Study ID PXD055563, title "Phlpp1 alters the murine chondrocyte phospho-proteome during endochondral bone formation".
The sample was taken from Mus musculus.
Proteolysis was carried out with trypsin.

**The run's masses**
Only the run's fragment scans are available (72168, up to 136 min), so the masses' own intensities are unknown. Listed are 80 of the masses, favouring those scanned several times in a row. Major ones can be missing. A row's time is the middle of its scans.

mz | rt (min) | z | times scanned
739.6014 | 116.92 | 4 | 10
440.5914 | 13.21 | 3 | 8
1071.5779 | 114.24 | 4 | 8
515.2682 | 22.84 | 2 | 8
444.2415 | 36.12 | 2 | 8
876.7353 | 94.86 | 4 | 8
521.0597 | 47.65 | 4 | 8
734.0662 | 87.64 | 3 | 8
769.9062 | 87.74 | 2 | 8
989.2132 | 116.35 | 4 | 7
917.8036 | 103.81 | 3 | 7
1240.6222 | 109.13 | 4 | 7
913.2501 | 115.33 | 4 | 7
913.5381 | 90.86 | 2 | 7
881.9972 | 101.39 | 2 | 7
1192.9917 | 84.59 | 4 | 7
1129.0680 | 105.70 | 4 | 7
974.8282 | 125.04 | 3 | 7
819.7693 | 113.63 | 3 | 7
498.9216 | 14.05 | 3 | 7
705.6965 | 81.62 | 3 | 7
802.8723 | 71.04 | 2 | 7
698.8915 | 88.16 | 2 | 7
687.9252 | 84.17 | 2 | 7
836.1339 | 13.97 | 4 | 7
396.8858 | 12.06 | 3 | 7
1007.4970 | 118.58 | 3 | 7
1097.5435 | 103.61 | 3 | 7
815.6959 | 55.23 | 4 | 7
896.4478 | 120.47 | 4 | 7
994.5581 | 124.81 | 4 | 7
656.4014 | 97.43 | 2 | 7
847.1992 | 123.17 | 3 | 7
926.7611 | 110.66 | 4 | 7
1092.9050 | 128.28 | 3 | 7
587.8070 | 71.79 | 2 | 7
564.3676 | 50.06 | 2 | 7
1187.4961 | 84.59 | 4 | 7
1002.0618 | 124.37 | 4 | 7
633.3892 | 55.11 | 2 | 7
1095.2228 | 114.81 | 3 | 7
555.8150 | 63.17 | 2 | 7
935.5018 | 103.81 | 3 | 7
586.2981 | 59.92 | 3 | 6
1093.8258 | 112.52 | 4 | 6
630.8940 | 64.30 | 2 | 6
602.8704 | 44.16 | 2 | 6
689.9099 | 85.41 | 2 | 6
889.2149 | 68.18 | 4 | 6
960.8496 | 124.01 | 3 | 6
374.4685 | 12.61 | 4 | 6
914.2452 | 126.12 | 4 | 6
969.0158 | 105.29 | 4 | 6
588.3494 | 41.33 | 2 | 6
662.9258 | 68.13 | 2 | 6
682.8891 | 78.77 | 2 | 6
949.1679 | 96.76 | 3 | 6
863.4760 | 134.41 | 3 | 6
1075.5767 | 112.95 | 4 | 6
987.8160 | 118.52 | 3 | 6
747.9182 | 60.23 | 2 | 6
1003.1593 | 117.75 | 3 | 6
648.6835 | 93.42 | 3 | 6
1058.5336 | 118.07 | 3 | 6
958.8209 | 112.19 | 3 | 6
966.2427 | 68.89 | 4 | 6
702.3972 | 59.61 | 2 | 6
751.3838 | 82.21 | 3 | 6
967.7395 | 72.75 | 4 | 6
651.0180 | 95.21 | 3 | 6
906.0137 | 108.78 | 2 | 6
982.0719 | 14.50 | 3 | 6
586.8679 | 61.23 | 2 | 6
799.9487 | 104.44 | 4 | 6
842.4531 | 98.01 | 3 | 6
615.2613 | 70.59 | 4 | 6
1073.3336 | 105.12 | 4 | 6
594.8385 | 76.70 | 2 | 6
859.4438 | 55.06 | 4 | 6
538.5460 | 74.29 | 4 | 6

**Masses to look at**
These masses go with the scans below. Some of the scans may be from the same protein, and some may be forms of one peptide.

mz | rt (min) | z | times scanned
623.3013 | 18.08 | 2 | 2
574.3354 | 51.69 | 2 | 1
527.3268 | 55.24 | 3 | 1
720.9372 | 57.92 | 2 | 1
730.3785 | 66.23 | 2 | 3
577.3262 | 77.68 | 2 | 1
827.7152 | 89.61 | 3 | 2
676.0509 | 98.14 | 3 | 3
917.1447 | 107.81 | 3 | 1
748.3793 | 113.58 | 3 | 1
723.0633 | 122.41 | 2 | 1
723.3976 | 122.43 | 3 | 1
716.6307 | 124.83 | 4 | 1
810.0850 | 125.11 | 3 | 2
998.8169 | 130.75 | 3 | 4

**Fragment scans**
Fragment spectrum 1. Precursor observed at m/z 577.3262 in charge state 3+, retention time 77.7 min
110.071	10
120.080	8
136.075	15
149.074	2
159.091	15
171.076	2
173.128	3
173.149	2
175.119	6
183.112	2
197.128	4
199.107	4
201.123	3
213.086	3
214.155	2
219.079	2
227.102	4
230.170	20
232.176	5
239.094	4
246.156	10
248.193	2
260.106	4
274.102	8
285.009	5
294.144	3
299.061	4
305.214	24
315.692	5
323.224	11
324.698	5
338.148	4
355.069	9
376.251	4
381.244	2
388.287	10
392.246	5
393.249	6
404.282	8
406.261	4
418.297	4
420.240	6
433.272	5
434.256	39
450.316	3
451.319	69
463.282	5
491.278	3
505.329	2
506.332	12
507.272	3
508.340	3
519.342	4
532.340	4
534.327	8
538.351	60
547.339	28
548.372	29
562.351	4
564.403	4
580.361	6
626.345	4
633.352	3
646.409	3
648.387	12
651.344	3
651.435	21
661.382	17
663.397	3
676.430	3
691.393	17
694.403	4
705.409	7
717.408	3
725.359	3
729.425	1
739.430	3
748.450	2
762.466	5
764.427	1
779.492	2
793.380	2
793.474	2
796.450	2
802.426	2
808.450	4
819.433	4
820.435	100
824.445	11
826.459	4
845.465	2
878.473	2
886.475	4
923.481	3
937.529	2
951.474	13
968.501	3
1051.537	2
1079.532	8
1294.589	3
Putative IDs:
- [TMTpro]-ELTGDMQLSK[TMTpro] (high)
Identified fragments: 173.13: internal LS-CO, 183.11: internal LS-H2O, 201.12: internal LS, 260.11: internal MQ, 274.10: internal TGD, 305.21: cleaved tag, 381.24: y4-H2O^2, 406.26: a1, 434.26: b1, 451.32: y1, 519.34: a2, 538.35: y2, 547.34: b2, 648.39: b3, 651.44: y3, 705.41: b4, 762.47: y4-NH3, 779.49: y4, 802.43: b5-H2O, 820.44: b5, 923.48: a6, 951.47: b6, 1051.54: a7, 1079.53: b7
Another precursor seems to contribute: [TMTpro]-QVEYLVNEK[TMTpro], charge 3, m/z 577.34; its peaks: 532.34: b2, 580.36: y2, 661.38: b3, 694.40: y3, 793.47: y4, 824.45: b4, 937.53: b5

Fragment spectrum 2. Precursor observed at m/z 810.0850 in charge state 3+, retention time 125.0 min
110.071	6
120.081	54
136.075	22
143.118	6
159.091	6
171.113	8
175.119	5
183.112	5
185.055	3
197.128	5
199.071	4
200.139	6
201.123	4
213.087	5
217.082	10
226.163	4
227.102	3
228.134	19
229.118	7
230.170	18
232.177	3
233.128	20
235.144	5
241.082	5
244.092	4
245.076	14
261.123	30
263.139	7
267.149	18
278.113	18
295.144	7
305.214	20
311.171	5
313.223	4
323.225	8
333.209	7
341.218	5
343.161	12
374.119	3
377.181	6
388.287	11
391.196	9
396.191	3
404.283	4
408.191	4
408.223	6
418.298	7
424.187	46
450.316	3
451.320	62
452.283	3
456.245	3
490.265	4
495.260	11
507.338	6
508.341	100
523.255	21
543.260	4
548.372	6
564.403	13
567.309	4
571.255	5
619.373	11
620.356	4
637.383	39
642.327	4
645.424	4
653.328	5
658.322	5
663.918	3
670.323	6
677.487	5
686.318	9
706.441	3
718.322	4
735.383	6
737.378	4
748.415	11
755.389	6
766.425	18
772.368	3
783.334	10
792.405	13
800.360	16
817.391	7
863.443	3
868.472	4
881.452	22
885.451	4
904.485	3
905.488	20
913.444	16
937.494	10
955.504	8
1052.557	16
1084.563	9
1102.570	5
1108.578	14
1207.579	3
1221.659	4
Putative IDs:
- FFPYYVYNIIGGLDEEGK[TMTpro] (high)
Identified fragments: 120.08: immonium F, 136.08: immonium Y, 226.16: y1^2, 228.13: internal IGG, 267.15: a2, 295.14: b2, 305.21: cleaved tag, 341.22: internal NII, 343.16: internal GGLD, 374.12: internal DEE, 377.18: internal VYN, 391.20: internal YNI, 408.19: internal FPY, 424.19: internal PYY, 451.32: y1, 490.27: internal VYNI, 508.34: y2, 523.26: internal PYYV, 571.26: internal FPYY, 619.37: y3-H2O, 620.36: y3-NH3, 637.38: y3, 686.32: internal PYYVY, 718.32: b5, 748.42: y4-H2O, 766.43: y4, 800.36: internal PYYVYN, 817.39: b6, 863.44: y5-H2O, 881.45: y5, 937.49: y14^2, 1108.58: y8, 1207.58: b9, 1221.66: y9

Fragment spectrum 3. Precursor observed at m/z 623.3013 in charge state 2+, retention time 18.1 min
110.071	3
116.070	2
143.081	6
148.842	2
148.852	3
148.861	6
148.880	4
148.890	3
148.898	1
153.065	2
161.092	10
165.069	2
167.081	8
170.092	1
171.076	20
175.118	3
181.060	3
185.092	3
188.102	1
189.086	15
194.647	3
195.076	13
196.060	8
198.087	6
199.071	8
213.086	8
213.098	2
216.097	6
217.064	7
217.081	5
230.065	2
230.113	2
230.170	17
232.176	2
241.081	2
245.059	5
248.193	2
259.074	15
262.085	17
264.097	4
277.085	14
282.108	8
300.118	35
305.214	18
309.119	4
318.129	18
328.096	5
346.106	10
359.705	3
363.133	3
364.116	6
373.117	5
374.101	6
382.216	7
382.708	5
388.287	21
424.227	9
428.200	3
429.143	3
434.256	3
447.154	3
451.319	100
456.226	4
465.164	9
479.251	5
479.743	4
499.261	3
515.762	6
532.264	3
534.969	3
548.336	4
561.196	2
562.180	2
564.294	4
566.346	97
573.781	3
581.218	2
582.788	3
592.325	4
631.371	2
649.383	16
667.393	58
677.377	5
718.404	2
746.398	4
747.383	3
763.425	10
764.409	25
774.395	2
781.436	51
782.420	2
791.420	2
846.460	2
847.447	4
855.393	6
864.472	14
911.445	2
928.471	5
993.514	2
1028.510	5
Putative IDs:
- TSEM[Oxidation]NTDK[TMTpro] (high)
Identified fragments: 161.09: a2, 171.08: b2-H2O, 188.10: internal NT-CO, 189.09: b2, 198.09: internal NT-H2O, 199.07: internal SE-H2O, 216.10: internal NT, 217.08: internal SE, 259.07: internal EM[Oxidation]-H2O, 262.09: internal M[Oxidation]N, 277.09: internal EM[Oxidation], 300.12: b3-H2O, 305.21: cleaved tag, 318.13: b3, 346.11: internal SEM[Oxidation]-H2O, 363.13: internal M[Oxidation]NT, 364.12: internal SEM[Oxidation], 382.22: y4-H2O^2, 382.71: y4-NH3^2, 447.15: b4-H2O, 451.32: y1, 456.23: y5-NH3^2, 465.16: b4, 548.34: y2-H2O, 561.20: b5-H2O, 562.18: b5-NH3, 566.35: y2, 649.38: y3-H2O, 667.39: y3, 763.43: y4-H2O, 764.41: y4-NH3, 781.44: y4, 864.47: y5-CH4SO, 911.45: y5-NH3, 928.47: y5, 993.51: y6-CH4SO

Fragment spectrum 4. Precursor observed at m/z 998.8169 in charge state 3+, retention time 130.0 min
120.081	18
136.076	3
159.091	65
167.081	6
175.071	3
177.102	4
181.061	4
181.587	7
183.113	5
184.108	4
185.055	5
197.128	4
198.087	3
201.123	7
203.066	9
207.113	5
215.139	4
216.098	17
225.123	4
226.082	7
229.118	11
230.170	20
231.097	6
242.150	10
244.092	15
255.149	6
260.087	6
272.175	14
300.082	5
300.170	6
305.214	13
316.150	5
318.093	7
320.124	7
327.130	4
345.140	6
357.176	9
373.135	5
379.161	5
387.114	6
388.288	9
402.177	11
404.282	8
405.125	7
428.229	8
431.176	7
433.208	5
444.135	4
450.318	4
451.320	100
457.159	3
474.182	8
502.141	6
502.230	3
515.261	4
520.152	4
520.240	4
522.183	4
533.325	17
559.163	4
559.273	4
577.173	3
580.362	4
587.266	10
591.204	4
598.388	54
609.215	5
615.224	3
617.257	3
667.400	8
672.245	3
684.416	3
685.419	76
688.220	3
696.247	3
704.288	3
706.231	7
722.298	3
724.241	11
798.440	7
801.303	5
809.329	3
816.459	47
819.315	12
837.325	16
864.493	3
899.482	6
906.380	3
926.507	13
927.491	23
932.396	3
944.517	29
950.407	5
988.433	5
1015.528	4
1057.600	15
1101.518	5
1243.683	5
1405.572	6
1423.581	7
Putative IDs:
- IDSDSDGFLTENELSQWIQMSFK[TMTpro] (high)
Identified fragments: 120.08: immonium F, 159.09: immonium W, 175.07: internal DS-CO, 185.06: internal DS-H2O, 197.13: internal LT-H2O, 198.09: internal SQ-H2O, 201.12: a2, 203.07: internal DS, 215.14: internal LT, 216.10: internal SQ, 226.08: internal EN-H2O, 229.12: b2, 231.10: internal TE, 242.15: internal IQ, 244.09: internal EN, 260.09: internal SDG, 272.18: internal WI-CO, 300.08: internal DSD-H2O, 300.17: internal WI, 305.21: cleaved tag, 316.15: b3, 318.09: internal DSD, 320.12: internal DGF, 327.13: internal TEN-H2O, 345.14: internal TEN, 357.18: internal NEL, 373.14: internal ENE, 402.18: internal SQW, 405.13: internal DSDS, 428.23: internal QWI, 431.18: b4, 433.21: internal DGFL, 451.32: y1, 474.18: internal TENE, 515.26: internal LSQW, 598.39: y2, 615.22: b6-H2O, 672.25: b7-H2O, 685.42: y3, 809.33: a8, 816.46: y4, 819.32: b8-H2O, 837.33: b8, 926.51: y5-H2O, 927.49: y5-NH3, 932.40: b9-H2O, 944.52: y5, 950.41: b9, 1057.60: y6, 1243.68: y7, 1405.57: b13-H2O, 1423.58: b13

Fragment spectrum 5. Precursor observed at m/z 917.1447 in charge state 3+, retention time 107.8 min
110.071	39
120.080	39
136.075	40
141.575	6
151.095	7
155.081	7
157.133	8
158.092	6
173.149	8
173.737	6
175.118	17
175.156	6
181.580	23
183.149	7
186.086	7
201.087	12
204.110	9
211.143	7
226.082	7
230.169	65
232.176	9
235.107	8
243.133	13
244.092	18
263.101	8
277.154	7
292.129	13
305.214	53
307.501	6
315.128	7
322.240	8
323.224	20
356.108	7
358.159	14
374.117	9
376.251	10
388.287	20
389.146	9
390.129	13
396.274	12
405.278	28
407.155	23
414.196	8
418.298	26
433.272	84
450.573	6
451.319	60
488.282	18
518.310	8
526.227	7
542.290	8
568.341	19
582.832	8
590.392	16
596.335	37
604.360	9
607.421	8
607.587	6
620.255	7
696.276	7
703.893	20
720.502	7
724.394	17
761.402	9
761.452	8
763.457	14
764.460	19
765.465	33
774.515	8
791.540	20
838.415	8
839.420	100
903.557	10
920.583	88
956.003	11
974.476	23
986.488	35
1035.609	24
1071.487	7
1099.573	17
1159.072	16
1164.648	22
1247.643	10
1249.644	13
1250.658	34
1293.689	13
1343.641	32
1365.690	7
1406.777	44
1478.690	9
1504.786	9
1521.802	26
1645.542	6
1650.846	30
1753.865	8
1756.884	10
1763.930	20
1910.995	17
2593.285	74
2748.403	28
Putative IDs:
- [TMTpro]-QYQDFLEDLEEDEAIRK[TMTpro] (high)
Identified fragments: 120.08: immonium F, 136.08: immonium Y, 201.09: internal EA, 235.11: internal DF-CO, 243.13: internal LE, 244.09: internal QD, 263.10: internal DF, 292.13: internal YQ, 305.21: cleaved tag, 356.11: internal EED-H2O, 358.16: internal LED, 374.12: internal EED, 396.27: y4^2, 405.28: a1, 407.16: internal YQD, 433.27: b1, 451.32: y1, 518.31: y6^2, 568.34: a2, 582.83: y7^2, 590.39: y2-NH3, 596.34: b2, 607.42: y2, 703.89: y9^2, 720.50: y3, 724.39: b3, 761.40: y10^2, 774.52: y4-NH3, 791.54: y4, 839.42: b4, 903.56: y5-NH3, 920.58: y5, 956.00: y13^2, 986.49: b5, 1035.61: y6, 1099.57: b6, 1159.07: y16^2, 1164.65: y7, 1293.69: y8, 1343.64: b8, 1406.78: y9, 1504.79: y10-NH3, 1521.80: y10, 1650.85: y11, 1763.93: y12, 1911.00: y13

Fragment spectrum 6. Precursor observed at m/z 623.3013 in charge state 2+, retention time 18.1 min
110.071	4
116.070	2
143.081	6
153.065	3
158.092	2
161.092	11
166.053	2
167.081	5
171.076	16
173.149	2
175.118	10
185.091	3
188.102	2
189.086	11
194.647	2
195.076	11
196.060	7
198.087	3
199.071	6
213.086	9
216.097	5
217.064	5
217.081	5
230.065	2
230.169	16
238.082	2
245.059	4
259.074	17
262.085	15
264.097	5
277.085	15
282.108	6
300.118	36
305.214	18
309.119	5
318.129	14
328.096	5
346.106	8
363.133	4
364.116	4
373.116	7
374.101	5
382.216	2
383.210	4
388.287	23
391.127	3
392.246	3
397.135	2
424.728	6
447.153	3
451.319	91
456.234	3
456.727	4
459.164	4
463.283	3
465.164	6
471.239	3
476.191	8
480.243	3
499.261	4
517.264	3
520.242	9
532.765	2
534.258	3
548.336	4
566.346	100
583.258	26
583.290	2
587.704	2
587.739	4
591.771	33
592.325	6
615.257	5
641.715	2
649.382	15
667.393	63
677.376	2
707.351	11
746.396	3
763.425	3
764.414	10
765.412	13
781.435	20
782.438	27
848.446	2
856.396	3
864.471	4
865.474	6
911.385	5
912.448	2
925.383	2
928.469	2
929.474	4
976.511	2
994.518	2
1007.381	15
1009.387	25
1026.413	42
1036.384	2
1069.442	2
The same precursor as scan 3 and at about the same time. Recurring here: that scan's b2, b3, b4, y1, y2, y3, y4 and y5.
Putative IDs:
- TSEM[Oxidation]NTDK[TMTpro] (high)
Identified fragments: 161.09: a2, 171.08: b2-H2O, 188.10: internal NT-CO, 189.09: b2, 198.09: internal NT-H2O, 199.07: internal SE-H2O, 216.10: internal NT, 217.08: internal SE, 259.07: internal EM[Oxidation]-H2O, 262.09: internal M[Oxidation]N, 277.09: internal EM[Oxidation], 300.12: b3-H2O, 305.21: cleaved tag, 318.13: b3, 346.11: internal SEM[Oxidation]-H2O, 363.13: internal M[Oxidation]NT, 364.12: internal SEM[Oxidation], 373.12: internal EM[Oxidation]N-H2O, 382.22: y4-H2O^2, 391.13: internal EM[Oxidation]N, 447.15: b4-H2O, 451.32: y1, 465.16: b4, 548.34: y2-H2O, 566.35: y2, 649.38: y3-H2O, 667.39: y3, 763.43: y4-H2O, 764.41: y4-NH3, 781.44: y4, 864.47: y5-CH4SO, 928.47: y5

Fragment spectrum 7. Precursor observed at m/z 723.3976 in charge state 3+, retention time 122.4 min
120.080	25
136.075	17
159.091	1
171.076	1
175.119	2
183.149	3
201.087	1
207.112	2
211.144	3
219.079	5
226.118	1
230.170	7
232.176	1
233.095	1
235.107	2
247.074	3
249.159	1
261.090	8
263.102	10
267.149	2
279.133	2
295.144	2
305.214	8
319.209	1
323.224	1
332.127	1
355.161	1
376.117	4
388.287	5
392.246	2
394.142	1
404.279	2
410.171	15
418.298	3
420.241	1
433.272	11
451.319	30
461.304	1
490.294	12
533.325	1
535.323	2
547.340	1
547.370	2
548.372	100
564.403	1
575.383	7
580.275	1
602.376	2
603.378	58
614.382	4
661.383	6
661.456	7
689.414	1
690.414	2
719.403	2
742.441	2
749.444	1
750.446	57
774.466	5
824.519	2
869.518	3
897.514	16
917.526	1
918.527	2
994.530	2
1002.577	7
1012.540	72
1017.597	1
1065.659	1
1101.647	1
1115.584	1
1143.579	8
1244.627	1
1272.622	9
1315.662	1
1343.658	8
Putative IDs:
- [TMTpro]-QGLFFDMEAYLPK[TMTpro] isolated at M+1 (high)
Identified fragments: 120.08: immonium F, 136.08: immonium Y, 183.15: internal LP-CO, 201.09: internal EA, 207.11: internal AY-CO, 211.14: internal LP, 219.08: internal DM-CO, 233.10: internal ME-CO, 235.11: internal AY, 247.07: internal DM, 261.09: internal ME, 263.10: internal FD, 267.15: internal FF-CO, 295.14: internal FF, 305.21: cleaved tag, 332.13: internal MEA, 376.12: internal DME, 394.14: internal FDM, 410.17: internal FFD, 433.27: b1, 451.32: y1, 490.29: b2, 548.37: y2, 575.38: a3, 603.38: b3, 661.46: y3, 750.45: b4, 824.52: y4, 869.52: a5, 897.51: b5, 994.53: b6-H2O, 1012.54: b6, 1115.58: a7, 1143.58: b7, 1244.63: a8, 1272.62: b8, 1315.66: a9, 1343.66: b9

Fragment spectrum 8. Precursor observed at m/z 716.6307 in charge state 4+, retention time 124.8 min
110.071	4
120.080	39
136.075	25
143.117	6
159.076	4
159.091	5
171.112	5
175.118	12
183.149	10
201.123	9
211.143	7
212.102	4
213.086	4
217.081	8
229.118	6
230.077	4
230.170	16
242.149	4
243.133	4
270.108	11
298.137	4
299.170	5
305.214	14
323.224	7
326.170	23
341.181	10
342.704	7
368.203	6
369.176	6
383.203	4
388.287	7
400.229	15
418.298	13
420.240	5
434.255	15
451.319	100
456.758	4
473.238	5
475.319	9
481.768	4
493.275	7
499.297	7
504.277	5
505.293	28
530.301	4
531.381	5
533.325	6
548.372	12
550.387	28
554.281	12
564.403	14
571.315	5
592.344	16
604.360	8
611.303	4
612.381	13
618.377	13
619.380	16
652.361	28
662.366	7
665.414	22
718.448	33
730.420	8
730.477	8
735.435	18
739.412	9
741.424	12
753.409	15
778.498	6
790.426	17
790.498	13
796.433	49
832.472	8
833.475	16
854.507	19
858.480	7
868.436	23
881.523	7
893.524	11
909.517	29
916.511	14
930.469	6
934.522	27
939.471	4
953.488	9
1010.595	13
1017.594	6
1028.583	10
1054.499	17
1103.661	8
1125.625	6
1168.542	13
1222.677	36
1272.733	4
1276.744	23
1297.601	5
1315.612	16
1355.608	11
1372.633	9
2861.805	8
Putative IDs:
- [TMTpro]-EAFTDADNFGIQFPLDLDVK[TMTpro] (high)
Identified fragments: 120.08: immonium F, 299.17: internal GIQ, 305.21: cleaved tag, 326.17: internal PLD, 434.26: b1, 451.32: y1, 473.24: internal FPLD, 505.29: b2, 550.39: y2, 554.28: internal PLDLD, 652.36: b3, 665.41: y3, 753.41: b4, 778.50: y4, 868.44: b5, 893.52: y5, 939.47: b6, 1054.50: b7, 1103.66: y7, 1168.54: b8, 1297.60: b9-H2O, 1315.61: b9, 1355.61: b10-NH3, 1372.63: b10

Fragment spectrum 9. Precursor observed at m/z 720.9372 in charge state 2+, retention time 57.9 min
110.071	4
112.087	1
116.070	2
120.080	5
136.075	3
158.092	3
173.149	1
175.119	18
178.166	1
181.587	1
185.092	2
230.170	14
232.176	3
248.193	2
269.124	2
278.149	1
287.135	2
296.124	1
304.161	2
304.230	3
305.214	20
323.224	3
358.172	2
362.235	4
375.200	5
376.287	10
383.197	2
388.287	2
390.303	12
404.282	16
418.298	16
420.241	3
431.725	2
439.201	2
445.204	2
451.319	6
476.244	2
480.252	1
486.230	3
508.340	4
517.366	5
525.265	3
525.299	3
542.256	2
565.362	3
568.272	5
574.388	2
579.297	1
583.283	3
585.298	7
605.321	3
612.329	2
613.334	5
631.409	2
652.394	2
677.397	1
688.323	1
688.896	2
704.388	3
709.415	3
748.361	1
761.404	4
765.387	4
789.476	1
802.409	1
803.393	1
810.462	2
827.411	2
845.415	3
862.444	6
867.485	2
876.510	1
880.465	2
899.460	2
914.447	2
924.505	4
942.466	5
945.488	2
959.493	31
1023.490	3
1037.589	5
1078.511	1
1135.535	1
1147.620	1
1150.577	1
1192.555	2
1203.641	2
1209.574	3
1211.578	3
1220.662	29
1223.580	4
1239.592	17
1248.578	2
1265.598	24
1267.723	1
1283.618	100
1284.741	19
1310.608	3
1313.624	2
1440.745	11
Putative IDs:
- [TMTpro]-VLGGTGSGGK[TMTpro] (fairly high)
Identified fragments: 305.21: cleaved tag, 376.29: a1, 404.28: b1, 451.32: y1, 508.34: y2, 517.37: b2, 565.36: y3, 574.39: b3, 631.41: b4, 652.39: y4, 709.42: y5, 789.48: b6, 810.46: y6, 867.49: y7, 876.51: b7, 924.51: y8, 1037.59: y9

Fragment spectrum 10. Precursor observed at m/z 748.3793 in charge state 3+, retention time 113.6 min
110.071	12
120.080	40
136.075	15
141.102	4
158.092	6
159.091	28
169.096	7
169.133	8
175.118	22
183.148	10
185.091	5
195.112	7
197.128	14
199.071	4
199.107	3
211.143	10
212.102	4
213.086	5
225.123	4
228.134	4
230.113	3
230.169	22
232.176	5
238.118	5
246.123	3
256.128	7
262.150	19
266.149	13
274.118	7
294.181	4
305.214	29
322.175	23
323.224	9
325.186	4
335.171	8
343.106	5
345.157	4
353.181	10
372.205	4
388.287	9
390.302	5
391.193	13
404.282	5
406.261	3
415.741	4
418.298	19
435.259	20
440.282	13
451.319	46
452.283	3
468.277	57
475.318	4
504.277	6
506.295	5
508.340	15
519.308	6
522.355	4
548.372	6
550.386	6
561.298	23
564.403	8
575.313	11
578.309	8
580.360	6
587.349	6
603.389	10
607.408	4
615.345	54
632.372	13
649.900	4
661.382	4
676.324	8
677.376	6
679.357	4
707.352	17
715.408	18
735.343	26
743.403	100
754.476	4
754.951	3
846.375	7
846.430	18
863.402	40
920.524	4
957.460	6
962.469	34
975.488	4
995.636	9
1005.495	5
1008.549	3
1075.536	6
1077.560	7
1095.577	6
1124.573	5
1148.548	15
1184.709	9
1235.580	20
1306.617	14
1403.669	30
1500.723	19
Putative IDs:
- [TMTpro]-YFQPPASWVQC[Carbamidomethyl]ALESR (high)
Identified fragments: 120.08: immonium F, 136.08: immonium Y, 141.10: internal PA-CO, 158.09: y1-NH3, 159.09: immonium W, 169.10: internal PA, 175.12: y1, 195.11: internal PP, 228.13: internal VQ, 238.12: internal PAS-H2O, 246.12: internal SW-CO, 256.13: internal PAS, 262.15: y2, 266.15: internal PPA, 274.12: internal SW, 305.21: cleaved tag, 345.16: internal ASW, 353.18: internal PPAS, 391.19: y3, 440.28: a1, 468.28: b1, 504.28: y4, 575.31: y5, 587.35: a2, 615.35: b2, 715.41: a3, 735.34: y6, 743.40: b3, 846.38: y7-NH3, 863.40: y7, 962.47: y8, 1008.55: b6, 1077.56: b7-H2O, 1095.58: b7, 1148.55: y9, 1235.58: y10, 1306.62: y11, 1403.67: y12, 1500.72: y13

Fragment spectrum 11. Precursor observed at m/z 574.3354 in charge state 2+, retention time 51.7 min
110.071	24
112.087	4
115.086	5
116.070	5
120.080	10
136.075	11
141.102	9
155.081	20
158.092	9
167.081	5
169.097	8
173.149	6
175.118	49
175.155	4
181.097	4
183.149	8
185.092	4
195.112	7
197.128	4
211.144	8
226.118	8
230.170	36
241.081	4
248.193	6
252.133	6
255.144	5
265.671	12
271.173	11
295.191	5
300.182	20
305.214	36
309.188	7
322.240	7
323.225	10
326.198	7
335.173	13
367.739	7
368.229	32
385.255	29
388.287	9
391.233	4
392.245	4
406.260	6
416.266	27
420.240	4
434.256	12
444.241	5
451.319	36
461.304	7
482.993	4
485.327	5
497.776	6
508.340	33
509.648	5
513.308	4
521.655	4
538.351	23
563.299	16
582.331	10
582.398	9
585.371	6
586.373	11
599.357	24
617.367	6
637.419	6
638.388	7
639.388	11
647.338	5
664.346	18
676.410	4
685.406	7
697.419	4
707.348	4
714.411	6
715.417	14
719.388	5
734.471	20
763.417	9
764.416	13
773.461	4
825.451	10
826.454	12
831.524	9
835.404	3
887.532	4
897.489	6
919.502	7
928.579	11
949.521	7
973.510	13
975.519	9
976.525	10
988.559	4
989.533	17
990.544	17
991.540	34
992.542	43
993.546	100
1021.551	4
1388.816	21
Putative IDs:
- [TMTpro]-EETVPLR (fairly high)
Identified fragments: 112.09: immonium R-NH3, 158.09: y1-NH3, 175.12: y1, 271.17: y2-NH3, 305.21: cleaved tag, 368.23: y3-NH3, 385.26: y3, 406.26: a1, 434.26: b1, 563.30: b2, 585.37: y5, 664.35: b3, 714.41: y6, 763.42: b4

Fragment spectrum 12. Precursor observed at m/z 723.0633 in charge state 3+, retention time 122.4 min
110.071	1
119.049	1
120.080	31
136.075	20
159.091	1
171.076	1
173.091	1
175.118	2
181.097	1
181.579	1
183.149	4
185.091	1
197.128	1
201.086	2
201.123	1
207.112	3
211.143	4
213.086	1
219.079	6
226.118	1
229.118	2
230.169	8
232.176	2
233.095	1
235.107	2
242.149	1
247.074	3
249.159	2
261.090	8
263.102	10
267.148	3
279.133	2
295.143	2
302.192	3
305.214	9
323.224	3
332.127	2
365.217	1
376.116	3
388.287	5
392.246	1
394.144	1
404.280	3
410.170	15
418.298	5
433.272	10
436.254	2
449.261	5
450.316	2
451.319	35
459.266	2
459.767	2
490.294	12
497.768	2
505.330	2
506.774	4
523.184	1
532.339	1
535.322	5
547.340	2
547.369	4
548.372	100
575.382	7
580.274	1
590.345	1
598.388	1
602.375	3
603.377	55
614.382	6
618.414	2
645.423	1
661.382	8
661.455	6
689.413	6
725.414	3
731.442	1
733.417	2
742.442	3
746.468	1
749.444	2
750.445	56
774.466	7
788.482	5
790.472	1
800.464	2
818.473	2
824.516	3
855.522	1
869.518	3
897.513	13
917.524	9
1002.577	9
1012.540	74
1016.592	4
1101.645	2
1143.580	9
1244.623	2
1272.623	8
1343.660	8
Putative IDs:
- [TMTpro]-QGLFFDMEAYLPK[TMTpro] (high)
Identified fragments: 120.08: immonium F, 136.08: immonium Y, 173.09: internal EA-CO, 183.15: internal LP-CO, 201.09: internal EA, 207.11: internal AY-CO, 211.14: internal LP, 219.08: internal DM-CO, 233.10: internal ME-CO, 235.11: internal AY, 247.07: internal DM, 261.09: internal ME, 263.10: internal FD, 267.15: internal FF-CO, 295.14: internal FF, 305.21: cleaved tag, 332.13: internal MEA, 376.12: internal DME, 394.14: internal FDM, 410.17: internal FFD, 433.27: b1, 451.32: y1, 490.29: b2, 523.18: internal FDME, 548.37: y2, 575.38: a3, 603.38: b3, 661.46: y3, 733.42: b4-NH3, 750.45: b4, 824.52: y4, 869.52: a5, 897.51: b5, 1012.54: b6, 1143.58: b7, 1244.62: a8, 1272.62: b8, 1343.66: b9
Another precursor seems to contribute: [TMTpro]-LENLIDVPLIQYK[TMTpro], charge 3, m/z 722.77; its peaks: 547.34: b2, 614.38: y2, 661.38: b3, 742.44: y3, 774.47: b4, 855.52: y4, 1002.58: b6, 1101.65: b7

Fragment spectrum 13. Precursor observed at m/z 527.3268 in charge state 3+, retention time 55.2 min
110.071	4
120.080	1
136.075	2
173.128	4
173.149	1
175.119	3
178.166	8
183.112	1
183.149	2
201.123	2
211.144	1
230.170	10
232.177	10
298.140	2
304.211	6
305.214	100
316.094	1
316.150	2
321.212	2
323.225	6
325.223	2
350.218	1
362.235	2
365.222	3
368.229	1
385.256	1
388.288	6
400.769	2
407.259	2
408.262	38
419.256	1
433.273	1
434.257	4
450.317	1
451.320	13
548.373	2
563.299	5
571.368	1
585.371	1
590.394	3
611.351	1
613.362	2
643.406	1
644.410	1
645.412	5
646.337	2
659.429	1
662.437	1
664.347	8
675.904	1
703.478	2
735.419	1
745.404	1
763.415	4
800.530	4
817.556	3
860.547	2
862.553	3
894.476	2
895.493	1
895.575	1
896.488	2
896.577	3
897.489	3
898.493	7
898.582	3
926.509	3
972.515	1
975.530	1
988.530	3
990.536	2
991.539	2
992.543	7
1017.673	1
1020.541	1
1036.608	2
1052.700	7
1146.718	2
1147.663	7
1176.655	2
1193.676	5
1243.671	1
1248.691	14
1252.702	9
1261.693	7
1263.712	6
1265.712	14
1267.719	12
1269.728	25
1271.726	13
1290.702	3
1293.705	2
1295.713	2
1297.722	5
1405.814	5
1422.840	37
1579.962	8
Against scan 11, this peptide measures about 432.30 Da heavier. Shared peaks include that scan's b1, b2, b3 and b4. Shifted by that mass: scan 11's y3 to 817.56 (y4 here), y5 to 1017.67 (y6 here), y6 to 1146.72 (y7 here).
Putative IDs:
- [TMTpro]-EETVPLRK[TMTpro] (fairly high)
Identified fragments: 304.21: y2^2, 305.21: cleaved tag, 400.77: y4-NH3^2, 434.26: b1, 451.32: y1, 563.30: b2, 590.39: y2-NH3, 646.34: b3-H2O, 664.35: b3, 703.48: y3-NH3, 735.42: a4, 745.40: b4-H2O, 763.42: b4, 800.53: y4-NH3, 817.56: y4, 1017.67: y6, 1146.72: y7, 1579.96: precursor

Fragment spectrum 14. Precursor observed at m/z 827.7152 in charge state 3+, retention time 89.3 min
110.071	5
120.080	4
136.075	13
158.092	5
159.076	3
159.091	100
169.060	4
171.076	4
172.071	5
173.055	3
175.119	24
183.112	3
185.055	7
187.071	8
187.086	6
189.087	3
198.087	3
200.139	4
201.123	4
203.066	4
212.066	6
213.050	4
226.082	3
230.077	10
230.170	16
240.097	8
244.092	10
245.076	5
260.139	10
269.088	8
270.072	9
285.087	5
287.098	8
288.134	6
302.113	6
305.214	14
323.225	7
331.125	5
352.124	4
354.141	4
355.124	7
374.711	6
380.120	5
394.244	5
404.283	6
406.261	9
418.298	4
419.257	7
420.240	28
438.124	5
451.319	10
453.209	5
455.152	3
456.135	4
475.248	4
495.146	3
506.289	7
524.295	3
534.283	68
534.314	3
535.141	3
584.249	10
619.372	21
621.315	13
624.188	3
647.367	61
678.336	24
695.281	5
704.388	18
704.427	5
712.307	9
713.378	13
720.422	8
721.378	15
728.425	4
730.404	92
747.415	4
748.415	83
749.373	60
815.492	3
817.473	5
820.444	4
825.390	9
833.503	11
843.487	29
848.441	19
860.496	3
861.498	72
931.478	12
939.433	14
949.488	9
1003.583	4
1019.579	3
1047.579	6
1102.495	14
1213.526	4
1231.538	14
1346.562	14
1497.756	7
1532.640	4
Putative IDs:
- [TMTpro]-NSDGAVTWDEYNIQMYDR (high)
Identified fragments: 136.08: immonium Y, 158.09: y1-NH3, 159.09: immonium W, 175.12: y1, 244.09: internal DGA, 305.21: cleaved tag, 331.13: internal SDGA, 419.26: b1, 453.21: y3, 506.29: b2, 584.25: y4, 621.32: b3, 678.34: b4, 695.28: y5-NH3, 712.31: y5, 721.38: a5, 749.37: b5, 820.44: a6, 825.39: y6, 848.44: b6, 931.48: b7-H2O, 939.43: y7, 949.49: b7, 1102.50: y8, 1213.53: y9-H2O, 1231.54: y9, 1346.56: y10, 1532.64: y11

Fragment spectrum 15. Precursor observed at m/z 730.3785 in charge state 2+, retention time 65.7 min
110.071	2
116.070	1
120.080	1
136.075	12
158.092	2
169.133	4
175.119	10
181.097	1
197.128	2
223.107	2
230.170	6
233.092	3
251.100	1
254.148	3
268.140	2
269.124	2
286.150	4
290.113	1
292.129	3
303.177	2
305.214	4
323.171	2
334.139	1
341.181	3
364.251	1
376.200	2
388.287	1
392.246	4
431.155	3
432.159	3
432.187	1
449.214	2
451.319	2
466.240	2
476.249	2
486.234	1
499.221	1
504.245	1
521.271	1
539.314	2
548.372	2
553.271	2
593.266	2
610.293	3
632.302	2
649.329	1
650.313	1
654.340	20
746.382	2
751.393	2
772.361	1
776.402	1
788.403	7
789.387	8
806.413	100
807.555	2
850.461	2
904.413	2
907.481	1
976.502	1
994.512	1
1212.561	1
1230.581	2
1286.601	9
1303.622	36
Putative IDs:
- [TMTpro]-SFDPVGSYQR (high)
Identified fragments: 120.08: immonium F, 136.08: immonium Y, 158.09: y1-NH3, 169.13: internal PV-CO, 175.12: y1, 197.13: internal PV, 223.11: internal SY-CO, 233.09: internal SY-H2O, 251.10: internal SY, 254.15: internal PVG, 286.15: y2-NH3, 292.13: internal YQ, 303.18: y2, 305.21: cleaved tag, 341.18: internal PVGS, 364.25: a1, 392.25: b1, 449.21: y3-NH3, 466.24: y3, 504.25: internal PVGSY, 539.31: b2, 553.27: y4, 593.27: y5-NH3, 610.29: y5, 632.30: internal PVGSYQ, 654.34: b3, 751.39: b4, 788.40: y7-H2O, 789.39: y7-NH3, 806.41: y7, 850.46: b5, 904.41: y8-NH3, 907.48: b6, 976.50: b7-H2O, 994.51: b7

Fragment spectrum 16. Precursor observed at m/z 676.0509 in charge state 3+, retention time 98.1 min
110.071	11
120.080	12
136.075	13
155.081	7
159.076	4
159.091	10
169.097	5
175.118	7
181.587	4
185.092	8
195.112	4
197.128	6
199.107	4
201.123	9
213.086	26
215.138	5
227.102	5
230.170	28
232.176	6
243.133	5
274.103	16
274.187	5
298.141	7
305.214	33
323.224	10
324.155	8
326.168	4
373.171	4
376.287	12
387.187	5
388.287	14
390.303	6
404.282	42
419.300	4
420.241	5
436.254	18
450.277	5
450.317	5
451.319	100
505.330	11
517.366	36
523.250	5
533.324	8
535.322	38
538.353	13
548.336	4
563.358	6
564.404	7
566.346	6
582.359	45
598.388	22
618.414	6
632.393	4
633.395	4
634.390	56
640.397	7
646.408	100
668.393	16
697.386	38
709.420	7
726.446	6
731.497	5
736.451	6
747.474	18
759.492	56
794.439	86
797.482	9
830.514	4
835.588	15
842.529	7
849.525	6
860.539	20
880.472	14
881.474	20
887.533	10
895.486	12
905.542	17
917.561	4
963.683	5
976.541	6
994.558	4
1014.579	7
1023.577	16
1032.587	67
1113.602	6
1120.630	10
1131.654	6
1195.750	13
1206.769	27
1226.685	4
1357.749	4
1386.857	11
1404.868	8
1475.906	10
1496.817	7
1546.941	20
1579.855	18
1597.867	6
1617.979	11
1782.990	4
Putative IDs:
- [TMTpro]-VIELTGDVTPDMK[TMTpro] (high)
Identified fragments: 159.08: internal TG, 185.09: internal PD-CO, 197.13: internal LT-H2O, 199.11: internal TP, 201.12: internal VT, 213.09: internal PD, 215.14: internal LT, 243.13: internal IE, 274.10: internal TGD, 305.21: cleaved tag, 373.17: internal TGDV, 376.29: a1, 387.19: internal LTGD, 404.28: b1, 451.32: y1, 517.37: b2, 582.36: y2, 618.41: a3, 646.41: b3, 697.39: y3, 731.50: a4, 759.49: b4, 794.44: y4, 842.53: b5-H2O, 860.54: b5, 895.49: y5, 917.56: b6, 976.54: y6-H2O, 994.56: y6, 1014.58: b7-H2O, 1032.59: b7, 1131.65: b8

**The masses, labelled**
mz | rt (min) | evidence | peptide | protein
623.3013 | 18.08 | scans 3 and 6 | TSEM[Oxidation]NTDK[TMTpro] | Nmd3
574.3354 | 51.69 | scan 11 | [TMTpro]-EETVPLR | Psmb1
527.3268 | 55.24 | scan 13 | [TMTpro]-EETVPLRK[TMTpro] | Psmb1
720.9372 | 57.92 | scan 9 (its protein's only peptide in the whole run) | [TMTpro]-VLGGTGSGGK[TMTpro] | Zswim8 (rests on one peptide)
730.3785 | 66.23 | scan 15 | [TMTpro]-SFDPVGSYQR | Psmb1
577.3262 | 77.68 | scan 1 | [TMTpro]-ELTGDMQLSK[TMTpro] | Ascc3
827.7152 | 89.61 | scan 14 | [TMTpro]-NSDGAVTWDEYNIQMYDR | Rcn2
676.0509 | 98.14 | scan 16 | [TMTpro]-VIELTGDVTPDMK[TMTpro] | Ascc3
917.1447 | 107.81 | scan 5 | [TMTpro]-QYQDFLEDLEEDEAIRK[TMTpro] | Nmd3
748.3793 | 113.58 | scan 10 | [TMTpro]-YFQPPASWVQC[Carbamidomethyl]ALESR | Nmd3
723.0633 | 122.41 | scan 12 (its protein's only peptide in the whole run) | [TMTpro]-QGLFFDMEAYLPK[TMTpro] | Tmem120a (rests on one peptide)
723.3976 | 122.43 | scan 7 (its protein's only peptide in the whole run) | [TMTpro]-QGLFFDMEAYLPK[TMTpro] isolated at M+1 | Tmem120a (rests on one peptide)
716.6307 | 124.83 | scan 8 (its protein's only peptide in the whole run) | [TMTpro]-EAFTDADNFGIQFPLDLDVK[TMTpro] | Plscr1 (rests on one peptide)
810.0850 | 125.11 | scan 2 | FFPYYVYNIIGGLDEEGK[TMTpro] | Psmb1
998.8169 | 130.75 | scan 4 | IDSDSDGFLTENELSQWIQMSFK[TMTpro] | Rcn2

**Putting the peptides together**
- Scans 1 and 16: 2 peptides of Activating signal cointegrator 1 complex subunit 3 (Ascc3, E9PZJ8). These scans cover residues 564-573 and 1405-1417 of its 2198 residues.
- Scans 2, 11, 13 and 15: 4 peptides of Proteasome subunit beta type-1 (Psmb1, O09061). These scans cover residues 128-145, 150-159 and 232-239 of its 240 residues.
- Scans 3, 5, 6 and 10: 3 peptides of 60S ribosomal export protein NMD3 (Nmd3, Q99L48). These scans cover residues 61-76, 350-357 and 438-454 of its 503 residues.
- Scans 4 and 14: 2 peptides of Reticulocalbin-2 (Rcn2, Q8BP92). These scans cover residues 76-98 and 115-132 of its 320 residues.